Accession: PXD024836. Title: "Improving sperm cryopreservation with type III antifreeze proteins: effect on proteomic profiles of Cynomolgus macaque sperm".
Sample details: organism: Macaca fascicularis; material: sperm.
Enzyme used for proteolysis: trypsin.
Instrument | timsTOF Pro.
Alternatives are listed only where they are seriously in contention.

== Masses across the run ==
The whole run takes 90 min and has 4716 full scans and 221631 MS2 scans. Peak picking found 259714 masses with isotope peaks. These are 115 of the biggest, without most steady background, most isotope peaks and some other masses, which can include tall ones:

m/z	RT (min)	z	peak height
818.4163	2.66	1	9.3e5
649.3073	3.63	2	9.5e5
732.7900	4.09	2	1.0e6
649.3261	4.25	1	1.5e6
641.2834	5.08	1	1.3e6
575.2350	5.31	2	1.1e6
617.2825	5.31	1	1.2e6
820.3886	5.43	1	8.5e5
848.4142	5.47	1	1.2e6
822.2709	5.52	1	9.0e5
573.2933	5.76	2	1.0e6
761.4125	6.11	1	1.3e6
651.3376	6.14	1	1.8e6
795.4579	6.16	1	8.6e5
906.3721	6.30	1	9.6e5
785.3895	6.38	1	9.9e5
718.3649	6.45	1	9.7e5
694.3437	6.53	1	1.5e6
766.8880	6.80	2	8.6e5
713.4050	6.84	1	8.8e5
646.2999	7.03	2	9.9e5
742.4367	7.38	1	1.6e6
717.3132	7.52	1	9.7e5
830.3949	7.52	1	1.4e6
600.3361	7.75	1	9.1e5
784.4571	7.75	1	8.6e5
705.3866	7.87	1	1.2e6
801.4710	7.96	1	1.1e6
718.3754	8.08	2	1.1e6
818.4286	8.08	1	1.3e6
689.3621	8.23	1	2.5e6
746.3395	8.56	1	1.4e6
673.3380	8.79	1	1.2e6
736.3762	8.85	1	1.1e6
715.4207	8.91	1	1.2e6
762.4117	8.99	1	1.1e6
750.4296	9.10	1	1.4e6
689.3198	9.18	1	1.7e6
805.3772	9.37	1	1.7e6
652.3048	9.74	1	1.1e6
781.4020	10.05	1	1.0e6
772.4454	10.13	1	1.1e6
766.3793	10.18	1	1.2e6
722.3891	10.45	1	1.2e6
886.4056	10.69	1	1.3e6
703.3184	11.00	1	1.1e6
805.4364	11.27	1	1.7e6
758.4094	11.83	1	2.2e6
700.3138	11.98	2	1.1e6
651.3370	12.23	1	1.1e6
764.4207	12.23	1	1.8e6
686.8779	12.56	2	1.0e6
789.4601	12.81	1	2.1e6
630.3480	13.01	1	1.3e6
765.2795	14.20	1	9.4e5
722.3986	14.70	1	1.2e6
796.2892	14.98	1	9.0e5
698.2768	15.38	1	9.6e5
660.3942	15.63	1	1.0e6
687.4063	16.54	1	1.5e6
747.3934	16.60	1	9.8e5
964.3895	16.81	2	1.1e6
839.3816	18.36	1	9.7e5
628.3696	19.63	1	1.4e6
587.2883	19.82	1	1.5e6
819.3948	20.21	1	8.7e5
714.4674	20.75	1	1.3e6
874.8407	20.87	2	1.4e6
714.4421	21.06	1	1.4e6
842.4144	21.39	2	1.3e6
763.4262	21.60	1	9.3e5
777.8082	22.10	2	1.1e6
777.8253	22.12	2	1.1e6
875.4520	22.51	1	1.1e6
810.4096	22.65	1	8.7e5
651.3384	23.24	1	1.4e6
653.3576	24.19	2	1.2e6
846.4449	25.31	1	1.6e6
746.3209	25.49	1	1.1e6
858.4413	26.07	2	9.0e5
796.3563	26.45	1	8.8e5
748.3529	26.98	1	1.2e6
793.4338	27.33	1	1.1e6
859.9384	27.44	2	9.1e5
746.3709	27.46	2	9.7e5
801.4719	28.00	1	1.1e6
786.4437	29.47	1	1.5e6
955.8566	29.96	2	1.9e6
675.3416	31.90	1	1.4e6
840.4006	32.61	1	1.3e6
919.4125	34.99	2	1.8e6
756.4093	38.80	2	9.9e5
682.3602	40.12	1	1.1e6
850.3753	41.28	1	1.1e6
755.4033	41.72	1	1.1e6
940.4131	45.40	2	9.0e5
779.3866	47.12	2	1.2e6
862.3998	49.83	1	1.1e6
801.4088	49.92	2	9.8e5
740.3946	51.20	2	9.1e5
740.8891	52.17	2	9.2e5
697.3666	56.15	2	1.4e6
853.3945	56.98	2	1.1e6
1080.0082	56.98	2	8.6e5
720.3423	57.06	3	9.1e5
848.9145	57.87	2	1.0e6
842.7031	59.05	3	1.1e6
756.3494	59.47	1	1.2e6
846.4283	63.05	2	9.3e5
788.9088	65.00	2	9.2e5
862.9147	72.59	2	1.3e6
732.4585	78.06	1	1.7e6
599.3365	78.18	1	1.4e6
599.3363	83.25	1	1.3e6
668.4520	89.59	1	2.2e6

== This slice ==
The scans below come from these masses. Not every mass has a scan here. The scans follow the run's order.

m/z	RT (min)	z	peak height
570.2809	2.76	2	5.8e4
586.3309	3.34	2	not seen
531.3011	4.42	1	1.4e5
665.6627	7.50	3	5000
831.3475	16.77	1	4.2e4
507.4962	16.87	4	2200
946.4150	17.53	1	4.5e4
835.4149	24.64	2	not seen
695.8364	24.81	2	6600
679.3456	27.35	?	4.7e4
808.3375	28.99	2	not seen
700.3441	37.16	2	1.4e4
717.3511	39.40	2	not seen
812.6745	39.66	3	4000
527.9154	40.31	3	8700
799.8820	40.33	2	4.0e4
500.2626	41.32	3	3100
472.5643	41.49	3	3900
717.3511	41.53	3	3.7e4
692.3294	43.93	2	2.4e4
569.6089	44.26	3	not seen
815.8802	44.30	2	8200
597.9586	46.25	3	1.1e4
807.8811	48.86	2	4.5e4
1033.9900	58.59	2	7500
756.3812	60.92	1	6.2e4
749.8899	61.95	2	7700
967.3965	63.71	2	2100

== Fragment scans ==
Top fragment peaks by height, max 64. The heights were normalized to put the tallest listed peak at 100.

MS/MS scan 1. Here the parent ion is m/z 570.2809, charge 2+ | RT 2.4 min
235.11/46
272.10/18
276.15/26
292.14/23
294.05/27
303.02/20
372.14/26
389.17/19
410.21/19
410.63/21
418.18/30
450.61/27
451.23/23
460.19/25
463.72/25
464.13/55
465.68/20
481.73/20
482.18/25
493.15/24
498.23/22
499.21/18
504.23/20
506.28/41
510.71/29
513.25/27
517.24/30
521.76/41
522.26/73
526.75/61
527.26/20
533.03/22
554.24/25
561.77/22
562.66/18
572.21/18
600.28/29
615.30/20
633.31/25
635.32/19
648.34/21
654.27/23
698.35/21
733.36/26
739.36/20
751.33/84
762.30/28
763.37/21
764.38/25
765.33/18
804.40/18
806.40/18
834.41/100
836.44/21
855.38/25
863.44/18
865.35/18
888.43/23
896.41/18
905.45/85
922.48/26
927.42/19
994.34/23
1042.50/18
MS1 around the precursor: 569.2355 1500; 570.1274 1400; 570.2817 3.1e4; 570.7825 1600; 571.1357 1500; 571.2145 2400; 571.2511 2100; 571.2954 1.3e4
Peak annotations:
235.11 b2+
276.15 y2+
513.25 y9-NH3++
521.76 y9++
561.77 p-NH3++
733.36 y6+
751.33 b7+
834.41 y7+
888.43 y8-NH3+
905.45 y8+
1042.50 y9+
First choice: PHATSEQIEK [0.98]

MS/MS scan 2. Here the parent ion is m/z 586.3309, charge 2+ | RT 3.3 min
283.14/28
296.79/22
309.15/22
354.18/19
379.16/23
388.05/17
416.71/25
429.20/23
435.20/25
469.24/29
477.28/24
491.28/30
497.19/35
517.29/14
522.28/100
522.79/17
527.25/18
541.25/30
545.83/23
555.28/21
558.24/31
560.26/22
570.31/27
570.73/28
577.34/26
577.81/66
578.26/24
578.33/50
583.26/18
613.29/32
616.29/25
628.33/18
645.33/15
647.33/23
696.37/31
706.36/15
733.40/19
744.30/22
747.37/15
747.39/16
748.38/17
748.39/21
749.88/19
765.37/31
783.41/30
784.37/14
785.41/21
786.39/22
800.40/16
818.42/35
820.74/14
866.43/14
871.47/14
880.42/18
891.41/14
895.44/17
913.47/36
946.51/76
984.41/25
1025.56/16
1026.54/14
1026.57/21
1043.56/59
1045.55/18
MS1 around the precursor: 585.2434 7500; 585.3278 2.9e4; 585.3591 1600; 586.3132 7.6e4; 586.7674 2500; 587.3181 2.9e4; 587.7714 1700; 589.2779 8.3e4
Peak annotations:
517.29 y4+
522.28 y9++
628.33 y5-H2O+
747.39 y6+
818.42 y7+
895.44 b8-NH3+
946.51 y8+
1025.56 b9+
1026.54 y9-NH3+
1043.56 y9+
First choice: KPKATEEQLK [0.99]

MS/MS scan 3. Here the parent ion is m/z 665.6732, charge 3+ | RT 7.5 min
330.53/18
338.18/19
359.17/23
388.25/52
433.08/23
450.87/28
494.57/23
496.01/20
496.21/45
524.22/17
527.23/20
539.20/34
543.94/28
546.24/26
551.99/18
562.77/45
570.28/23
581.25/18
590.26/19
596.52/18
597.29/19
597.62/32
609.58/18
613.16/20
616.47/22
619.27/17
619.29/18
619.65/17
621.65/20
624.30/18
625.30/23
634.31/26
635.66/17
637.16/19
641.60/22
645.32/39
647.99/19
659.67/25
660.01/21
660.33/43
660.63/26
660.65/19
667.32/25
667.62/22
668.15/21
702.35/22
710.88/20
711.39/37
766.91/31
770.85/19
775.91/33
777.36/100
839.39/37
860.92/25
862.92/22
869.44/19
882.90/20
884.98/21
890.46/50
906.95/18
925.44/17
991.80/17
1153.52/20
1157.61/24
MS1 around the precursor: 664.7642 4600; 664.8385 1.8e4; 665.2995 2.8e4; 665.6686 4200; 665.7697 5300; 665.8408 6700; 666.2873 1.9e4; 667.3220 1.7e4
Peak annotations:
388.25 y3+
562.77 b10++
659.67 p-H2O+++
711.39 y12++
766.91 y13-H2O++
775.91 y13++
839.39 b7+
860.92 b15++
890.46 y15++
First choice: SQTQEHKPSTQNLQLQK [0.55]

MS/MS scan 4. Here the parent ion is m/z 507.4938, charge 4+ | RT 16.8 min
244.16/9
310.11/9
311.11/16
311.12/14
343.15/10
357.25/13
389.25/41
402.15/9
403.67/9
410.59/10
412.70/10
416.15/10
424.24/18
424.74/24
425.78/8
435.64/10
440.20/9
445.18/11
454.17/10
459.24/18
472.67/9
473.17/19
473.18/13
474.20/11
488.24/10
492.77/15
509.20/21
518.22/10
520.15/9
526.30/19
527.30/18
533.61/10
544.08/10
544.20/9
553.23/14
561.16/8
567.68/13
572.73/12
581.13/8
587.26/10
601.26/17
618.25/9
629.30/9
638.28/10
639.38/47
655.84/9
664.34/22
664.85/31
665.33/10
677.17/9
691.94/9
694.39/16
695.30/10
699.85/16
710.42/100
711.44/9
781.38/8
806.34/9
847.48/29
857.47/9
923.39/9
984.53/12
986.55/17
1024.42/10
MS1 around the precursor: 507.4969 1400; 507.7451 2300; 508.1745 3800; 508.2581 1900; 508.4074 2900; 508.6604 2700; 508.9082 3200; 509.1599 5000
Peak annotations:
310.11 int. GDH
389.25 y3+
416.15 int. DHY
424.24 y7++
459.24 int. HHAL
492.77 y8++
526.30 y4+
639.38 y5+
664.34 y11++
664.85 y11++ isotope
699.85 y12++
710.42 y6+
781.38 y13++
847.48 y7+
984.53 y8+
First choice: GVGDHYALDDHHALHLTR [0.99]

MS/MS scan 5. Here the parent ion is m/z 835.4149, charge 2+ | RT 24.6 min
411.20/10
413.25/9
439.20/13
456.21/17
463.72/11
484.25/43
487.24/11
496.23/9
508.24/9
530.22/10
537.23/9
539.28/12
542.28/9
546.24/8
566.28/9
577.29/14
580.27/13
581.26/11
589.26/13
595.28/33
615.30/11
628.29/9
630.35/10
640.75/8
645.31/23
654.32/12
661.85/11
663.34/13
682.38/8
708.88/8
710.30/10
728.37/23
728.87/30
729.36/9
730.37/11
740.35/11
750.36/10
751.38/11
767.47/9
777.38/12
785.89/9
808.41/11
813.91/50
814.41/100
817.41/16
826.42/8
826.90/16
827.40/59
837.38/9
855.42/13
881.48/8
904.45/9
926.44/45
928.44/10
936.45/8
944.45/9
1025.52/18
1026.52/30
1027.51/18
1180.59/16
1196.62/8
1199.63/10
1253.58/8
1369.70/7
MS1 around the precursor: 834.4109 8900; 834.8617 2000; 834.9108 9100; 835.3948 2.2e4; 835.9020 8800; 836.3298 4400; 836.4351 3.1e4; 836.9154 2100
Peak annotations:
413.25 int. AK[Carbamyl]VA
456.21 b5-H2O+
463.72 y8++
484.25 y4+
595.28 y5-H2O+
628.29 b6-NH3+
645.31 b6+
728.37 y13++
728.87 y13++ isotope
777.38 y14-NH3++
785.89 y14++
826.42 p-H2O++
826.90 p-NH3++
855.42 y7+
926.44 y8+
944.45 b9+
1025.52 y9+
1196.62 y10+
First choice: VDSTAK[Carbamyl]VAEIEHAEK [0.90]

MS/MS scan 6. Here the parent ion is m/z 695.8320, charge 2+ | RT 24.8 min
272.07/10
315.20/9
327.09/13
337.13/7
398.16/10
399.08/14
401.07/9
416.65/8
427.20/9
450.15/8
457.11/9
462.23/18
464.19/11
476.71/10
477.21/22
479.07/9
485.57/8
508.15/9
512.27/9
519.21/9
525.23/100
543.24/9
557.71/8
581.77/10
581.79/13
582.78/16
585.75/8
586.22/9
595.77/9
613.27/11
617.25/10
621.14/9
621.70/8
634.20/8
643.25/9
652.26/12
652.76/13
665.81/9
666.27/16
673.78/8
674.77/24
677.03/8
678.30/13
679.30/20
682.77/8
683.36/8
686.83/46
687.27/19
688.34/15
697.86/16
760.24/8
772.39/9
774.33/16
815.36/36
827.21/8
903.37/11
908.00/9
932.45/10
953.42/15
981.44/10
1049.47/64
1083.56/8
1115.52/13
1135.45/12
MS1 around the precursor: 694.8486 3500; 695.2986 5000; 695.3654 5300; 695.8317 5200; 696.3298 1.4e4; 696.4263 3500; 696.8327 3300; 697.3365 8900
Peak annotations:
462.23 y3+
476.71 y7++
525.23 y8++
581.79 y9++
678.30 y5+
686.83 p-H2O++
774.33 int. PHHSEW
815.36 y6+
1049.47 y8+
1115.52 b9+
First choice: EVIPHHSEWEK [0.99]

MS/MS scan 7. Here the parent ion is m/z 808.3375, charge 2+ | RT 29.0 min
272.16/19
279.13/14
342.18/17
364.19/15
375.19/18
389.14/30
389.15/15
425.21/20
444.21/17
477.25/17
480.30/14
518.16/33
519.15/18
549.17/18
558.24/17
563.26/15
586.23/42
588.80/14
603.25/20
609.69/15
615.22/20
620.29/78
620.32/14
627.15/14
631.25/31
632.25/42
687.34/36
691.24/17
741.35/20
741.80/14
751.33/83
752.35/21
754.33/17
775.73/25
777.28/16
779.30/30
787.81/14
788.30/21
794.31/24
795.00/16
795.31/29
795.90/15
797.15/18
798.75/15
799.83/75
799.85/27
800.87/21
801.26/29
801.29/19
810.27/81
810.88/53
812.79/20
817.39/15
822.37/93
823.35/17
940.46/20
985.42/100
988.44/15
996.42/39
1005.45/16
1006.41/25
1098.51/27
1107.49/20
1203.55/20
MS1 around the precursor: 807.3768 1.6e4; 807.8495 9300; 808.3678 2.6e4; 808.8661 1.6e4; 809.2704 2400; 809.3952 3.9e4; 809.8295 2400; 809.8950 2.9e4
Peak annotations:
342.18 int. NNL
375.19 y3+
444.21 y4-H2O+
518.16 b4+
563.26 y5+
603.25 a5+
620.29 y6+
631.25 b5+
751.33 y7+
777.28 b6-NH3+
794.31 b6+
799.83 p-NH3++
822.37 y8+
985.42 y9+
1098.51 y10+
First choice: C[Carbamidomethyl]ENNLYAMGTSAER [0.90]

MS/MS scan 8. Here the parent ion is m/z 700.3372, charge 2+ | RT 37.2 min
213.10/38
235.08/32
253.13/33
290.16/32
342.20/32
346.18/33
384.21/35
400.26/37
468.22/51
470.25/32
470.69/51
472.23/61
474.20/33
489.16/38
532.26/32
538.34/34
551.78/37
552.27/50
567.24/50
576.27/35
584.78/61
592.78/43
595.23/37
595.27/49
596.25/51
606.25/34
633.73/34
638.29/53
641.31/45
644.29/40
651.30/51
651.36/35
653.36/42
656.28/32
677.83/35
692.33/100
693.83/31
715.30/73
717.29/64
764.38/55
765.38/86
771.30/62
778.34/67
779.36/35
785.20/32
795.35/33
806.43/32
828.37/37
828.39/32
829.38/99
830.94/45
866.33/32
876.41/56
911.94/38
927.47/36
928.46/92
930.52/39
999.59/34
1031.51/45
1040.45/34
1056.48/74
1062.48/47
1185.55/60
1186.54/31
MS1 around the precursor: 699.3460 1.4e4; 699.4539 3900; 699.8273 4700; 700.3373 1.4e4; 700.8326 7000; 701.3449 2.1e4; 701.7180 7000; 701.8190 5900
Peak annotations:
596.25 y4-H2O+
641.31 y10-NH3++
715.30 y5+
764.38 y6-CH4SO+
828.39 y6+
927.47 y7+
1056.48 y8+
1062.48 b9+
1185.55 y9+
First choice: TLQ[Deamidated]EVLTM[Oxidation]EYR [0.40] / TLQEVLTM[Oxidation]EYR selected as M+1 [0.35]
Either deamidation, or the instrument picked a heavier isotope.

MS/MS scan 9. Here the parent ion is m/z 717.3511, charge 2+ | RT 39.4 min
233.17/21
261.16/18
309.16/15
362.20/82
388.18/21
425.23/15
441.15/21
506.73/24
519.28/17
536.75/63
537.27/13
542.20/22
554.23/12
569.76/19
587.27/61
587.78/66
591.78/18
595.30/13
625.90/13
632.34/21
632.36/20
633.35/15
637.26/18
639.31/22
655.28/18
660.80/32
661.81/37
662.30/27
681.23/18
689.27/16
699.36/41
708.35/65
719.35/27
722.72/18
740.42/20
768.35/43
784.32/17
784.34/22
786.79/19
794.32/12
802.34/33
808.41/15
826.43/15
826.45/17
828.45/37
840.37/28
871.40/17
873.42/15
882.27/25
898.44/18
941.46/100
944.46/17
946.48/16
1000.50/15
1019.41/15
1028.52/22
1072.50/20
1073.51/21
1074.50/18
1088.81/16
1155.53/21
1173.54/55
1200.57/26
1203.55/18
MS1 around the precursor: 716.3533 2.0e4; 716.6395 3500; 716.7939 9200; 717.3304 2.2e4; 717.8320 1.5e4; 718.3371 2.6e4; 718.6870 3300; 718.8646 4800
Peak annotations:
233.17 a2+
261.16 b2+
362.20 b3+
388.18 y4-H2O+
441.15 int. MN[Deamidated]GH
519.28 y5+
536.75 y10++
587.27 y11++
587.78 y11++ isotope
591.78 b11-H2O++
632.36 y6+
660.80 y12++
708.35 p-H2O++
784.34 b7-H2O+
802.34 b7+
808.41 y8-H2O+
826.45 y8+
941.46 y9+
1028.52 b9+
1072.50 y10+
1155.53 y11-H2O+
1173.54 y11+
1200.57 b11+
First choice: LFTMN[Deamidated]GHLLGDSK [0.99]

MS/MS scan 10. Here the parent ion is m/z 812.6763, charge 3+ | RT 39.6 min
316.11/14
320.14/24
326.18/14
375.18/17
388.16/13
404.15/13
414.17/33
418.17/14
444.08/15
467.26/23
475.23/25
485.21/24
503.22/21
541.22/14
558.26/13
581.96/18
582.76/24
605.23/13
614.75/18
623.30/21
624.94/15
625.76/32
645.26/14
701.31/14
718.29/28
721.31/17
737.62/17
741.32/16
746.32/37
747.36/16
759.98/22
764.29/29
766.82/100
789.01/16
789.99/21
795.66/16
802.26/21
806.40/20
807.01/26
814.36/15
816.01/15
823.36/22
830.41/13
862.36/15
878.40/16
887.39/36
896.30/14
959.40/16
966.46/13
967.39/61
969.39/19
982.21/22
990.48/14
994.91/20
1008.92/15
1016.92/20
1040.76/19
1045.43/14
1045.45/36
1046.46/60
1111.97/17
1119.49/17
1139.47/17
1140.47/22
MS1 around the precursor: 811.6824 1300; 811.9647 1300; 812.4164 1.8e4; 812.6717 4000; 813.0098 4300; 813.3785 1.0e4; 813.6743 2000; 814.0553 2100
Peak annotations:
388.16 int. VC[Carbamidomethyl]Q
414.17 y4+
475.23 a6+
485.21 b6-H2O+
503.22 b6+
718.29 y13++
759.98 y21+++
766.82 y14++
807.01 p-NH3+++
814.36 y15-H2O++
823.36 y15++
862.36 y8+
887.39 y16++
967.39 y17++
1016.92 y18++
1045.45 y19++
1139.47 y21++
First choice: ASGMGVC[Carbamidomethyl]QLPGESHYVSFDGSNH [0.90]

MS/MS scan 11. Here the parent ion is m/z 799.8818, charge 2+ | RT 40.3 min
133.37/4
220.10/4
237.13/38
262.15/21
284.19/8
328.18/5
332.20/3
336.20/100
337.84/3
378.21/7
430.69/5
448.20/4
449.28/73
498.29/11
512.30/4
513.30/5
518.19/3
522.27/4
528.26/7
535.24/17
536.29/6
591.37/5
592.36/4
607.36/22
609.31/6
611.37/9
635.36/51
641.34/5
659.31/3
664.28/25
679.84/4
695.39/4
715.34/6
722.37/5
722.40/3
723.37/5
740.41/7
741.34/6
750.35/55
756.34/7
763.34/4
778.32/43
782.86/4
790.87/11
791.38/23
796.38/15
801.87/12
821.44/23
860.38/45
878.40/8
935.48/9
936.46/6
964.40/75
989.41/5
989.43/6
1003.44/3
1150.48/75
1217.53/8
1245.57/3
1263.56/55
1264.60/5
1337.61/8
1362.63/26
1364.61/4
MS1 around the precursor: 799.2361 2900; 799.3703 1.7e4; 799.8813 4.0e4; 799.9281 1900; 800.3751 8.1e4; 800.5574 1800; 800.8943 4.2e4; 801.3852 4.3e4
Peak annotations:
237.13 b2+
262.15 y2+
336.20 b3+
448.20 y4+
449.28 b4+
535.24 y5+
536.29 int. HVLW
607.36 a5+
635.36 b5+
664.28 y6+
741.34 y12-H2O++
750.35 y12++
778.32 y7+
790.87 p-H2O++
791.38 p-NH3++
821.44 b6+
935.48 b7+
964.40 y8+
1150.48 y9+
1263.56 y10+
1337.61 b11+
1362.63 y11+
First choice: VHVLWWNESADSR [0.99]

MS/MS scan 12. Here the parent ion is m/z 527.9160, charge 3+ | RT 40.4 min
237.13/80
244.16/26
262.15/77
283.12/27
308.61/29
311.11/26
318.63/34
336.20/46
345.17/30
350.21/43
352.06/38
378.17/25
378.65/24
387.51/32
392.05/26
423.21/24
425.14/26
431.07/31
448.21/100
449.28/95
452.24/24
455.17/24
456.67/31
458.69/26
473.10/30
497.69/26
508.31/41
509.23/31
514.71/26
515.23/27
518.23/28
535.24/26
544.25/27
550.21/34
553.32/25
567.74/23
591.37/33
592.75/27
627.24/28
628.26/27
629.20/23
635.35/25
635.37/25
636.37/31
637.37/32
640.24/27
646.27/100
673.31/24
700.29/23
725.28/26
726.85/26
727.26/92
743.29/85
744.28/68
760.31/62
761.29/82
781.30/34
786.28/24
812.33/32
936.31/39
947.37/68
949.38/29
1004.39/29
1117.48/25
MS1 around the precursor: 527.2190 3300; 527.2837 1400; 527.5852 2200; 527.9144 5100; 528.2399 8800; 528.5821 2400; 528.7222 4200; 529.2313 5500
Compared with scan 11, this peptide measures about 17.02 Da lighter. Shared peaks include scan 11's b2+, b3+, b4+, b5+, y2+, y4+ and y5+. Shifted by that mass: scan 11's y7+ to 761.29, y8+ to 947.37.
Peak annotations:
237.13 b2+
262.15 y2+
336.20 b3+
350.21 int. HVL
448.21 y4+
449.28 b4+
535.24 y5+
635.37 b5+
646.27 y6-H2O+
673.31 y11++
743.29 y7-H2O+
744.28 y7-NH3+
761.29 y7+
947.37 y8+
1117.48 b9-NH3+
First choice: VHVLWWN[Ammonia-loss]ESADSR [0.75]

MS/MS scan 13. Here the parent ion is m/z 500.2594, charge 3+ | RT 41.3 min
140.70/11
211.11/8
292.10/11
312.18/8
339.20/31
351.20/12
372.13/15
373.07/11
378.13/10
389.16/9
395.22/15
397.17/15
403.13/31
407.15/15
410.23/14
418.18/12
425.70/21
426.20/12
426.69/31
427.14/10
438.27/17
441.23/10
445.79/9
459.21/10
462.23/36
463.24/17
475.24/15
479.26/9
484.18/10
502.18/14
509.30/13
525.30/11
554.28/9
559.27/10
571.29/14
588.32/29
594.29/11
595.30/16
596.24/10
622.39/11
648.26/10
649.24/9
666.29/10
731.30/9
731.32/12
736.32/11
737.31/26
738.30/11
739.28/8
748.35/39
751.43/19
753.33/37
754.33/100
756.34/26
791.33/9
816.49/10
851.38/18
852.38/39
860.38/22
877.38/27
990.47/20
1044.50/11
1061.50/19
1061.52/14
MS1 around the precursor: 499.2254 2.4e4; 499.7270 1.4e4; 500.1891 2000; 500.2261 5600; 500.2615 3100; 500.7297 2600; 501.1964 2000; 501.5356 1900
Peak annotations:
312.18 y2+
339.20 b3+
438.27 b4+
475.24 y3+
509.30 b5+
571.29 y4-NH3+
588.32 y4+
622.39 b6+
731.32 y5-NH3+
748.35 y5+
751.43 b7+
860.38 y6-NH3+
877.38 y6+
990.47 y7+
1044.50 y8-NH3+
1061.52 y8+
First choice: PLQVALEC[Carbamidomethyl]LYHR [0.99]

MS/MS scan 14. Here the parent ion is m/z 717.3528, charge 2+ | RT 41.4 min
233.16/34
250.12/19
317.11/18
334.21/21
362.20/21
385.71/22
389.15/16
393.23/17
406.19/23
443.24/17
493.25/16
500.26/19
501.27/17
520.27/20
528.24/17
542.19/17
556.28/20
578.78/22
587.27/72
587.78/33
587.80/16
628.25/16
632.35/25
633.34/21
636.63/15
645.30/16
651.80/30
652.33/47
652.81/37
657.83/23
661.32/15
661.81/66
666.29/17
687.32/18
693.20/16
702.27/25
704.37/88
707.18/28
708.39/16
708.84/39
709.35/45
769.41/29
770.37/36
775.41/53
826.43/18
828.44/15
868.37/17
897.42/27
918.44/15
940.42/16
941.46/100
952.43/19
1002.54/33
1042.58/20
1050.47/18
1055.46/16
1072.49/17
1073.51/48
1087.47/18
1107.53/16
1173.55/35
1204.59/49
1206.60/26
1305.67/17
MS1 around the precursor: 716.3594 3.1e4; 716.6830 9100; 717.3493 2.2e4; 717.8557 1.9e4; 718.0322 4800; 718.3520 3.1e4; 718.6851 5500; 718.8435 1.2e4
The same precursor as scan 9, but 2 min later. The peaks in common include scan 9's b3+, y6+, y8+, y9+, y10+, y11+ and y11++.
Peak annotations:
233.16 a2+
334.21 a3+
362.20 b3+
406.19 y4+
493.25 b4+
501.27 y5-H2O+
528.24 y10-NH3++
578.78 y11-NH3++
587.27 y11++
632.35 y6+
651.80 y12-H2O++
708.84 p-NH3++
709.35 p-NH3++ isotope
769.41 y7+
826.43 y8+
897.42 b8-H2O+
941.46 y9+
1055.46 y10-NH3+
1072.49 y10+
1173.55 y11+
First choice: LFTMN[Deamidated]GHLLGDSK [0.85]

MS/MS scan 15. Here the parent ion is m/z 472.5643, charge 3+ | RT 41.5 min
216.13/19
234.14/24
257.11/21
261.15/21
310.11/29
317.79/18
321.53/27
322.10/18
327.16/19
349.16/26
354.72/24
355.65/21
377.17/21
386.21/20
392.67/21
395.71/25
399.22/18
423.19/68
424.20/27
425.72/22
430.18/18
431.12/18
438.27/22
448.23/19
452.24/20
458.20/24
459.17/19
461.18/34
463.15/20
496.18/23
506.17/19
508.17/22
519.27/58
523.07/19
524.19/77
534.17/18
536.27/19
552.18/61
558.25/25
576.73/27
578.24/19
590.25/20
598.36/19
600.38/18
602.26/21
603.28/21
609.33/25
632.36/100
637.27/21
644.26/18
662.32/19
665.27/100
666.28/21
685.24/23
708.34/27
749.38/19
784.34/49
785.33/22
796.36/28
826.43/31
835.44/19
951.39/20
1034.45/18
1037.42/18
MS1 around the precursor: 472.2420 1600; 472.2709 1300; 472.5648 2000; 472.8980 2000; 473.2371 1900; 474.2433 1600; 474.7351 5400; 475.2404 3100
Peak annotations: none made
First choice: no confident match

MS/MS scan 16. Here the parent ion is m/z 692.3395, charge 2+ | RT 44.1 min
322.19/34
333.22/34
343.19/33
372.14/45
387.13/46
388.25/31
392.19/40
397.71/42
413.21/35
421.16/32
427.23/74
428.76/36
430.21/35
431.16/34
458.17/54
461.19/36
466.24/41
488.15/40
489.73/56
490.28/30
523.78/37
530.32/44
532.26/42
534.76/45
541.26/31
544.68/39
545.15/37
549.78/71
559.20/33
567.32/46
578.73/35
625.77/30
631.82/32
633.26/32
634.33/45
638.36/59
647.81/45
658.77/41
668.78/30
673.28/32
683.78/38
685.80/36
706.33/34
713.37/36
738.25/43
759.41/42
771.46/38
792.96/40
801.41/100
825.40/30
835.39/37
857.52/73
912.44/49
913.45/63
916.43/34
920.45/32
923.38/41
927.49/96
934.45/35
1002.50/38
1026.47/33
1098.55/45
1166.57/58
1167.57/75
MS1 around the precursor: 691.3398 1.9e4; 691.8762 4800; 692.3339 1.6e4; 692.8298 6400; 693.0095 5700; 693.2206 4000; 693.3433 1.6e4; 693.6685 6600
Peak annotations:
541.26 y10-NH3++
549.78 y10++
567.32 y5+
647.81 b12++
801.41 y7+
912.44 y8-H2O+
1098.55 y10+
1166.57 b11+
1167.57 b11+ isotope
First choice: LGDPAEYAHLVQA [0.99]

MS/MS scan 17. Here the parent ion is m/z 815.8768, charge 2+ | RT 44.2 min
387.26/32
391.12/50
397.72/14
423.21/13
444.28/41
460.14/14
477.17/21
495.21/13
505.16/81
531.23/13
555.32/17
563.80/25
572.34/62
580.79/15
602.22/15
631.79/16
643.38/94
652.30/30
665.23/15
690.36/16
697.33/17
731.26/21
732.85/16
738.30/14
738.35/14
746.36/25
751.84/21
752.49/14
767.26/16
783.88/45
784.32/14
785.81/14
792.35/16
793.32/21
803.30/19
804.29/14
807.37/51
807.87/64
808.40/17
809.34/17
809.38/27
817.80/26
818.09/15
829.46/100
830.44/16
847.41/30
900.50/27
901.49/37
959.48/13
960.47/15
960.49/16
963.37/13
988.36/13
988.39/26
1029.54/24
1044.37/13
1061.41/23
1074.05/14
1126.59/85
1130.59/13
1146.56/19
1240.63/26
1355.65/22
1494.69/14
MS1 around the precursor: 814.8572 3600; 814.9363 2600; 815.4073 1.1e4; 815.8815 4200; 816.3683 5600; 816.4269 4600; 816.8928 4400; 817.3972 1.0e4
Peak annotations:
387.26 y3+
391.12 b3+
444.28 y4+
477.17 a4+
505.16 b4+
555.32 y5-NH3+
563.80 y10++
572.34 y5+
602.22 b5+
643.38 y6+
731.26 b6+
738.30 b7-CH4SO+
783.88 p-CH4SO++
807.37 p-NH3++
807.87 p-NH3++ isotope
829.46 y7+
900.50 y8+
988.39 b8+
1029.54 y9+
1126.59 y10+
1240.63 y11+
1355.65 y12+
First choice: M[Oxidation]QDNPEAWAQGIVR [0.99]

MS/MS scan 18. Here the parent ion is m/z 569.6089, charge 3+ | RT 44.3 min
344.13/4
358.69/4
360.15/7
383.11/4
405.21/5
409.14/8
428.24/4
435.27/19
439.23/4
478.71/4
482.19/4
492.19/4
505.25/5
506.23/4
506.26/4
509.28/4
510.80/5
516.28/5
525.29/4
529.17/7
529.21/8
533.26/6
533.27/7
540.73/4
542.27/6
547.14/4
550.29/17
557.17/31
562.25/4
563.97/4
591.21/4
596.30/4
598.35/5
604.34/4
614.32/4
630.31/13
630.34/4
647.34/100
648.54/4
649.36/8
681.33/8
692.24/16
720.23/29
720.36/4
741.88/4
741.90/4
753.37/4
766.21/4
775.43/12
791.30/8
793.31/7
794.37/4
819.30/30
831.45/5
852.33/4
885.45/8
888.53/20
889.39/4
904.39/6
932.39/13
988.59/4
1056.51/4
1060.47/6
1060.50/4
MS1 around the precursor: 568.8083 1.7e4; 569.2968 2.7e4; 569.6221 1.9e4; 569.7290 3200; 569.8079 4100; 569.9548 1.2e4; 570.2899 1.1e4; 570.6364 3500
Peak annotations:
360.15 int. PDF
435.27 y3+
529.17 a6+
533.27 y4-NH3+
550.29 y4+
557.17 b6+
604.34 y10++
630.31 y5-NH3+
647.34 y5+
692.24 a7+
720.23 b7+
775.43 y6+
791.30 a8+
819.30 b8+
888.53 y7+
904.39 a9+
932.39 b9+
1060.47 b10+
First choice: [Gln->pyro-Glu]-QNGGC[Carbamidomethyl]GYVLKPDFLR [0.99]

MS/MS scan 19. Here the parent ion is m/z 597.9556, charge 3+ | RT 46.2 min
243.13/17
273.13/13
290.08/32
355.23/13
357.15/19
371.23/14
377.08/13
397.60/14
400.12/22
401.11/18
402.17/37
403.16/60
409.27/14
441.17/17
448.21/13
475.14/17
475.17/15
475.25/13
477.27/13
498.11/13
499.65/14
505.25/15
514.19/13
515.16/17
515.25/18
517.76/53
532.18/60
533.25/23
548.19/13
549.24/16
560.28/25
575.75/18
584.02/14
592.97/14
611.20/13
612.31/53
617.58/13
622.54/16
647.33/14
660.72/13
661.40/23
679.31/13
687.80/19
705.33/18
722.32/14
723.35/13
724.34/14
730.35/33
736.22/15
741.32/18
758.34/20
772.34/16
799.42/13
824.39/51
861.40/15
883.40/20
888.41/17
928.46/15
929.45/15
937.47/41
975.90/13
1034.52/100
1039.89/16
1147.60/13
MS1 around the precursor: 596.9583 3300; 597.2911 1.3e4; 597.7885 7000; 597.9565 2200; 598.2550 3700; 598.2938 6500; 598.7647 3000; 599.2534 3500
Peak annotations:
402.17 int. TYH
403.16 int. C[Carbamidomethyl]EL
475.25 int. PLTY
515.16 b4-NH3+
515.25 int. LTYH
517.76 y8++
532.18 b4+
549.24 int. TYHF
560.28 y4+
612.31 int. PLTYH
705.33 y5-H2O+
723.35 y5+
730.35 a6+
741.32 b6-NH3+
758.34 b6+
824.39 y6+
937.47 y7+
1034.52 y8+
1147.60 y9+
First choice: NQC[Carbamidomethyl]ELLPLTYHFEK [0.99]

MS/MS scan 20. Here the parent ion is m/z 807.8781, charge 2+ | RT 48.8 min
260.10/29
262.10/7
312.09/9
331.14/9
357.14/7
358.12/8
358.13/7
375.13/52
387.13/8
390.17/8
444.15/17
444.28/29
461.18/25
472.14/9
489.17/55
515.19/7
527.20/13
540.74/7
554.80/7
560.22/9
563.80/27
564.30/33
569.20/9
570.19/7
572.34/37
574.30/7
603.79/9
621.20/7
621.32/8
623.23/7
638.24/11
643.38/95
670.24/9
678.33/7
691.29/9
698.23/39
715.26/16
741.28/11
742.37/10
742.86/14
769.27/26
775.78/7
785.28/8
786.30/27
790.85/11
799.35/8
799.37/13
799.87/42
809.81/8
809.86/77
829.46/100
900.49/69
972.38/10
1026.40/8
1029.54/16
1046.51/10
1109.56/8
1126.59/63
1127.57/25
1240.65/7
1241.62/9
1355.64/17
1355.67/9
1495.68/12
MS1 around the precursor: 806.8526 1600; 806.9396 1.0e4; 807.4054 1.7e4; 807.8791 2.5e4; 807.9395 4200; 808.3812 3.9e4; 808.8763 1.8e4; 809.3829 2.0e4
Against scan 17, this peptide measures about 16.00 Da lighter. The peaks in common include scan 17's y5+, y6+, y7+, y8+, y9+, y10+, y10++ and y12+. Moved by the same mass: that scan's b3+ to 375.13, b4+ to 489.17, b6+ to 715.26, b8+ to 972.38.
Peak annotations:
260.10 b2+
375.13 b3+
444.28 y4+
461.18 a4+
472.14 b4-NH3+
489.17 b4+
554.80 y10-H2O++
563.80 y10++
564.30 y10++ isotope
569.20 b5-NH3+
572.34 y5+
643.38 y6+
678.33 y12++
698.23 b6-NH3+
715.26 b6+
742.37 y13++
742.86 y13++ isotope
769.27 b7-NH3+
786.30 b7+
799.37 p-NH3++
829.46 y7+
900.49 y8+
972.38 b8+
1026.40 b9-NH3+
1029.54 y9+
1109.56 y10-NH3+
1126.59 y10+
1355.67 y12+
First choice: MQDNPEAWAQGIVR [0.99]

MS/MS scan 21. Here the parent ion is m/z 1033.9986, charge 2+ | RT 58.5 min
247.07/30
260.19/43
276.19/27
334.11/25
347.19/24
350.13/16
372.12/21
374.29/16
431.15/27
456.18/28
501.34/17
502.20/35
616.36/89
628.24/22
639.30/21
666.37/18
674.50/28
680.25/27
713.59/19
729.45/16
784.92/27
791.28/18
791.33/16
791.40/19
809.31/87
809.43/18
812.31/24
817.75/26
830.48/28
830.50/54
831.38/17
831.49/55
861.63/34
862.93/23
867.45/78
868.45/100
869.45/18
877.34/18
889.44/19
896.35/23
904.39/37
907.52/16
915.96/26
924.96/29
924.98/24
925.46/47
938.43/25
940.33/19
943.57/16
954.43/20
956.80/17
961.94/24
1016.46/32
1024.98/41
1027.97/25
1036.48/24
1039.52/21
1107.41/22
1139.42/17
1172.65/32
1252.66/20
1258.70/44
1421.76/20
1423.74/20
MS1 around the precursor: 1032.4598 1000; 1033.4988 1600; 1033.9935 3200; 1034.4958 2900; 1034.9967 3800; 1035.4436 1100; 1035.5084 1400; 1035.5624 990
Peak annotations:
260.19 y2+
334.11 b3+
431.15 b4+
501.34 y4+
502.20 b5+
616.36 y5+
628.24 b7-H2O+
729.45 y6+
809.31 b8+
830.50 y7+
867.45 y16++
896.35 b9+
915.96 y17-H2O++
924.98 y17++
943.57 y8+
1024.98 p-H2O++
1107.41 b11-NH3+
1258.70 y11+
1421.76 y12+
First choice: SMDPASGYSNNITIDQILK [0.99]

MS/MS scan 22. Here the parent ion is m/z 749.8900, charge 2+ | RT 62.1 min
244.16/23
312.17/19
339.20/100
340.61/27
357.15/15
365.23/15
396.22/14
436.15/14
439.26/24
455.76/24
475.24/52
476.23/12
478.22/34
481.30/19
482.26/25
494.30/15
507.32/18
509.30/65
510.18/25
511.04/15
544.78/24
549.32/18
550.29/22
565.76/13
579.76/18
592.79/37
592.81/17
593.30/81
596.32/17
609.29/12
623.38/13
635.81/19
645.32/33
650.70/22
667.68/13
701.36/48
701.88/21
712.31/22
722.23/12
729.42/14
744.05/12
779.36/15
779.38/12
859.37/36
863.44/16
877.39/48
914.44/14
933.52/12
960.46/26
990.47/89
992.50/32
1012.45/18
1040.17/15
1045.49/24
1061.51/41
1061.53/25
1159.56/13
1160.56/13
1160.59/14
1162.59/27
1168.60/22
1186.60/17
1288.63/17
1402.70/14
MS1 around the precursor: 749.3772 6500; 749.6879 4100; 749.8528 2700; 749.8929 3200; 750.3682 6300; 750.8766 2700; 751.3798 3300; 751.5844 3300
The same neutral mass as scan 13, in a different charge state, but 21 min later. The peaks in common include that scan's b3+, b5+, y2+, y3+, y6+, y7+ and y8+.
Peak annotations:
312.17 y2+
339.20 b3+
475.24 y3+
509.30 b5+
635.81 y10-H2O++
701.36 y11++
859.37 y6-H2O+
877.39 y6+
990.47 y7+
1061.53 y8+
1160.59 y9+
1288.63 y10+
First choice: PLQVALEC[Carbamidomethyl]LYHR [0.99]

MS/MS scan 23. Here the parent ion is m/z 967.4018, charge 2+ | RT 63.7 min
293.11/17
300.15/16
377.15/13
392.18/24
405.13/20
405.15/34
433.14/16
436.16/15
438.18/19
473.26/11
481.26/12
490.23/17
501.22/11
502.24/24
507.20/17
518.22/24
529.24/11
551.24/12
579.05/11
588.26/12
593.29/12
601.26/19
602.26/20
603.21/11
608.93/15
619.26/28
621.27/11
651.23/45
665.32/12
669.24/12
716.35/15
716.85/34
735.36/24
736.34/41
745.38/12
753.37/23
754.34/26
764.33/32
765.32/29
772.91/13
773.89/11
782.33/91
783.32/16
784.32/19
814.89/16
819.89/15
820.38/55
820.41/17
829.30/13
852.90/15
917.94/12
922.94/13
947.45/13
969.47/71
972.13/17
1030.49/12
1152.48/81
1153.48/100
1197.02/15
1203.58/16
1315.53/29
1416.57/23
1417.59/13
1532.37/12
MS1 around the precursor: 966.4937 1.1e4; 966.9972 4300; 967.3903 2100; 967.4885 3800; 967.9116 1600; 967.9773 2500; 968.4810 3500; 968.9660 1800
Peak annotations:
405.15 b4+
438.18 y3+
490.23 a5+
518.22 b5+
601.26 b6-H2O+
619.26 b6+
754.34 a7+
764.33 b7-H2O+
765.32 y12++
782.33 b7+
1152.48 y9+
1153.48 y9+ isotope
1315.53 y10+
1416.57 y11+
First choice: GTDMITYPNEC[Carbamidomethyl]TLC[Carbamidomethyl]MK [0.85]

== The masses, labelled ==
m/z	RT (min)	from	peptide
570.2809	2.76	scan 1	PHATSEQIEK
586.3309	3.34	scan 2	KPKATEEQLK
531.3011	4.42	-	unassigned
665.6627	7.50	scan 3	SQTQEHKPSTQNLQLQK (uncertain)
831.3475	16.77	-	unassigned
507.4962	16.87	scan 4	GVGDHYALDDHHALHLTR
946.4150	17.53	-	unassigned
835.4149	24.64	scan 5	VDSTAK[Carbamyl]VAEIEHAEK
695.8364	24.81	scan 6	EVIPHHSEWEK
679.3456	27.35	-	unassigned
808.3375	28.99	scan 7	C[Carbamidomethyl]ENNLYAMGTSAER
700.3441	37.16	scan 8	TLQ[Deamidated]EVLTM[Oxidation]EYR (only a guess)
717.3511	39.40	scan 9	LFTMN[Deamidated]GHLLGDSK
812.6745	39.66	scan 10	ASGMGVC[Carbamidomethyl]QLPGESHYVSFDGSNH
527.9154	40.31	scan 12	VHVLWWN[Ammonia-loss]ESADSR (uncertain)
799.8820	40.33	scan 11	VHVLWWNESADSR
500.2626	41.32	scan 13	PLQVALEC[Carbamidomethyl]LYHR
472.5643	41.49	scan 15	unassigned
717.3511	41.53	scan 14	LFTMN[Deamidated]GHLLGDSK
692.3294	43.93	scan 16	LGDPAEYAHLVQA
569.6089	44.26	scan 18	[Gln->pyro-Glu]-QNGGC[Carbamidomethyl]GYVLKPDFLR
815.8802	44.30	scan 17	M[Oxidation]QDNPEAWAQGIVR
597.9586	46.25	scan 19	NQC[Carbamidomethyl]ELLPLTYHFEK
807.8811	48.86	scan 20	MQDNPEAWAQGIVR
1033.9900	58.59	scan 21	SMDPASGYSNNITIDQILK
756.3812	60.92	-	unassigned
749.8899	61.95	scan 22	PLQVALEC[Carbamidomethyl]LYHR
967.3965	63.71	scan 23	GTDMITYPNEC[Carbamidomethyl]TLC[Carbamidomethyl]MK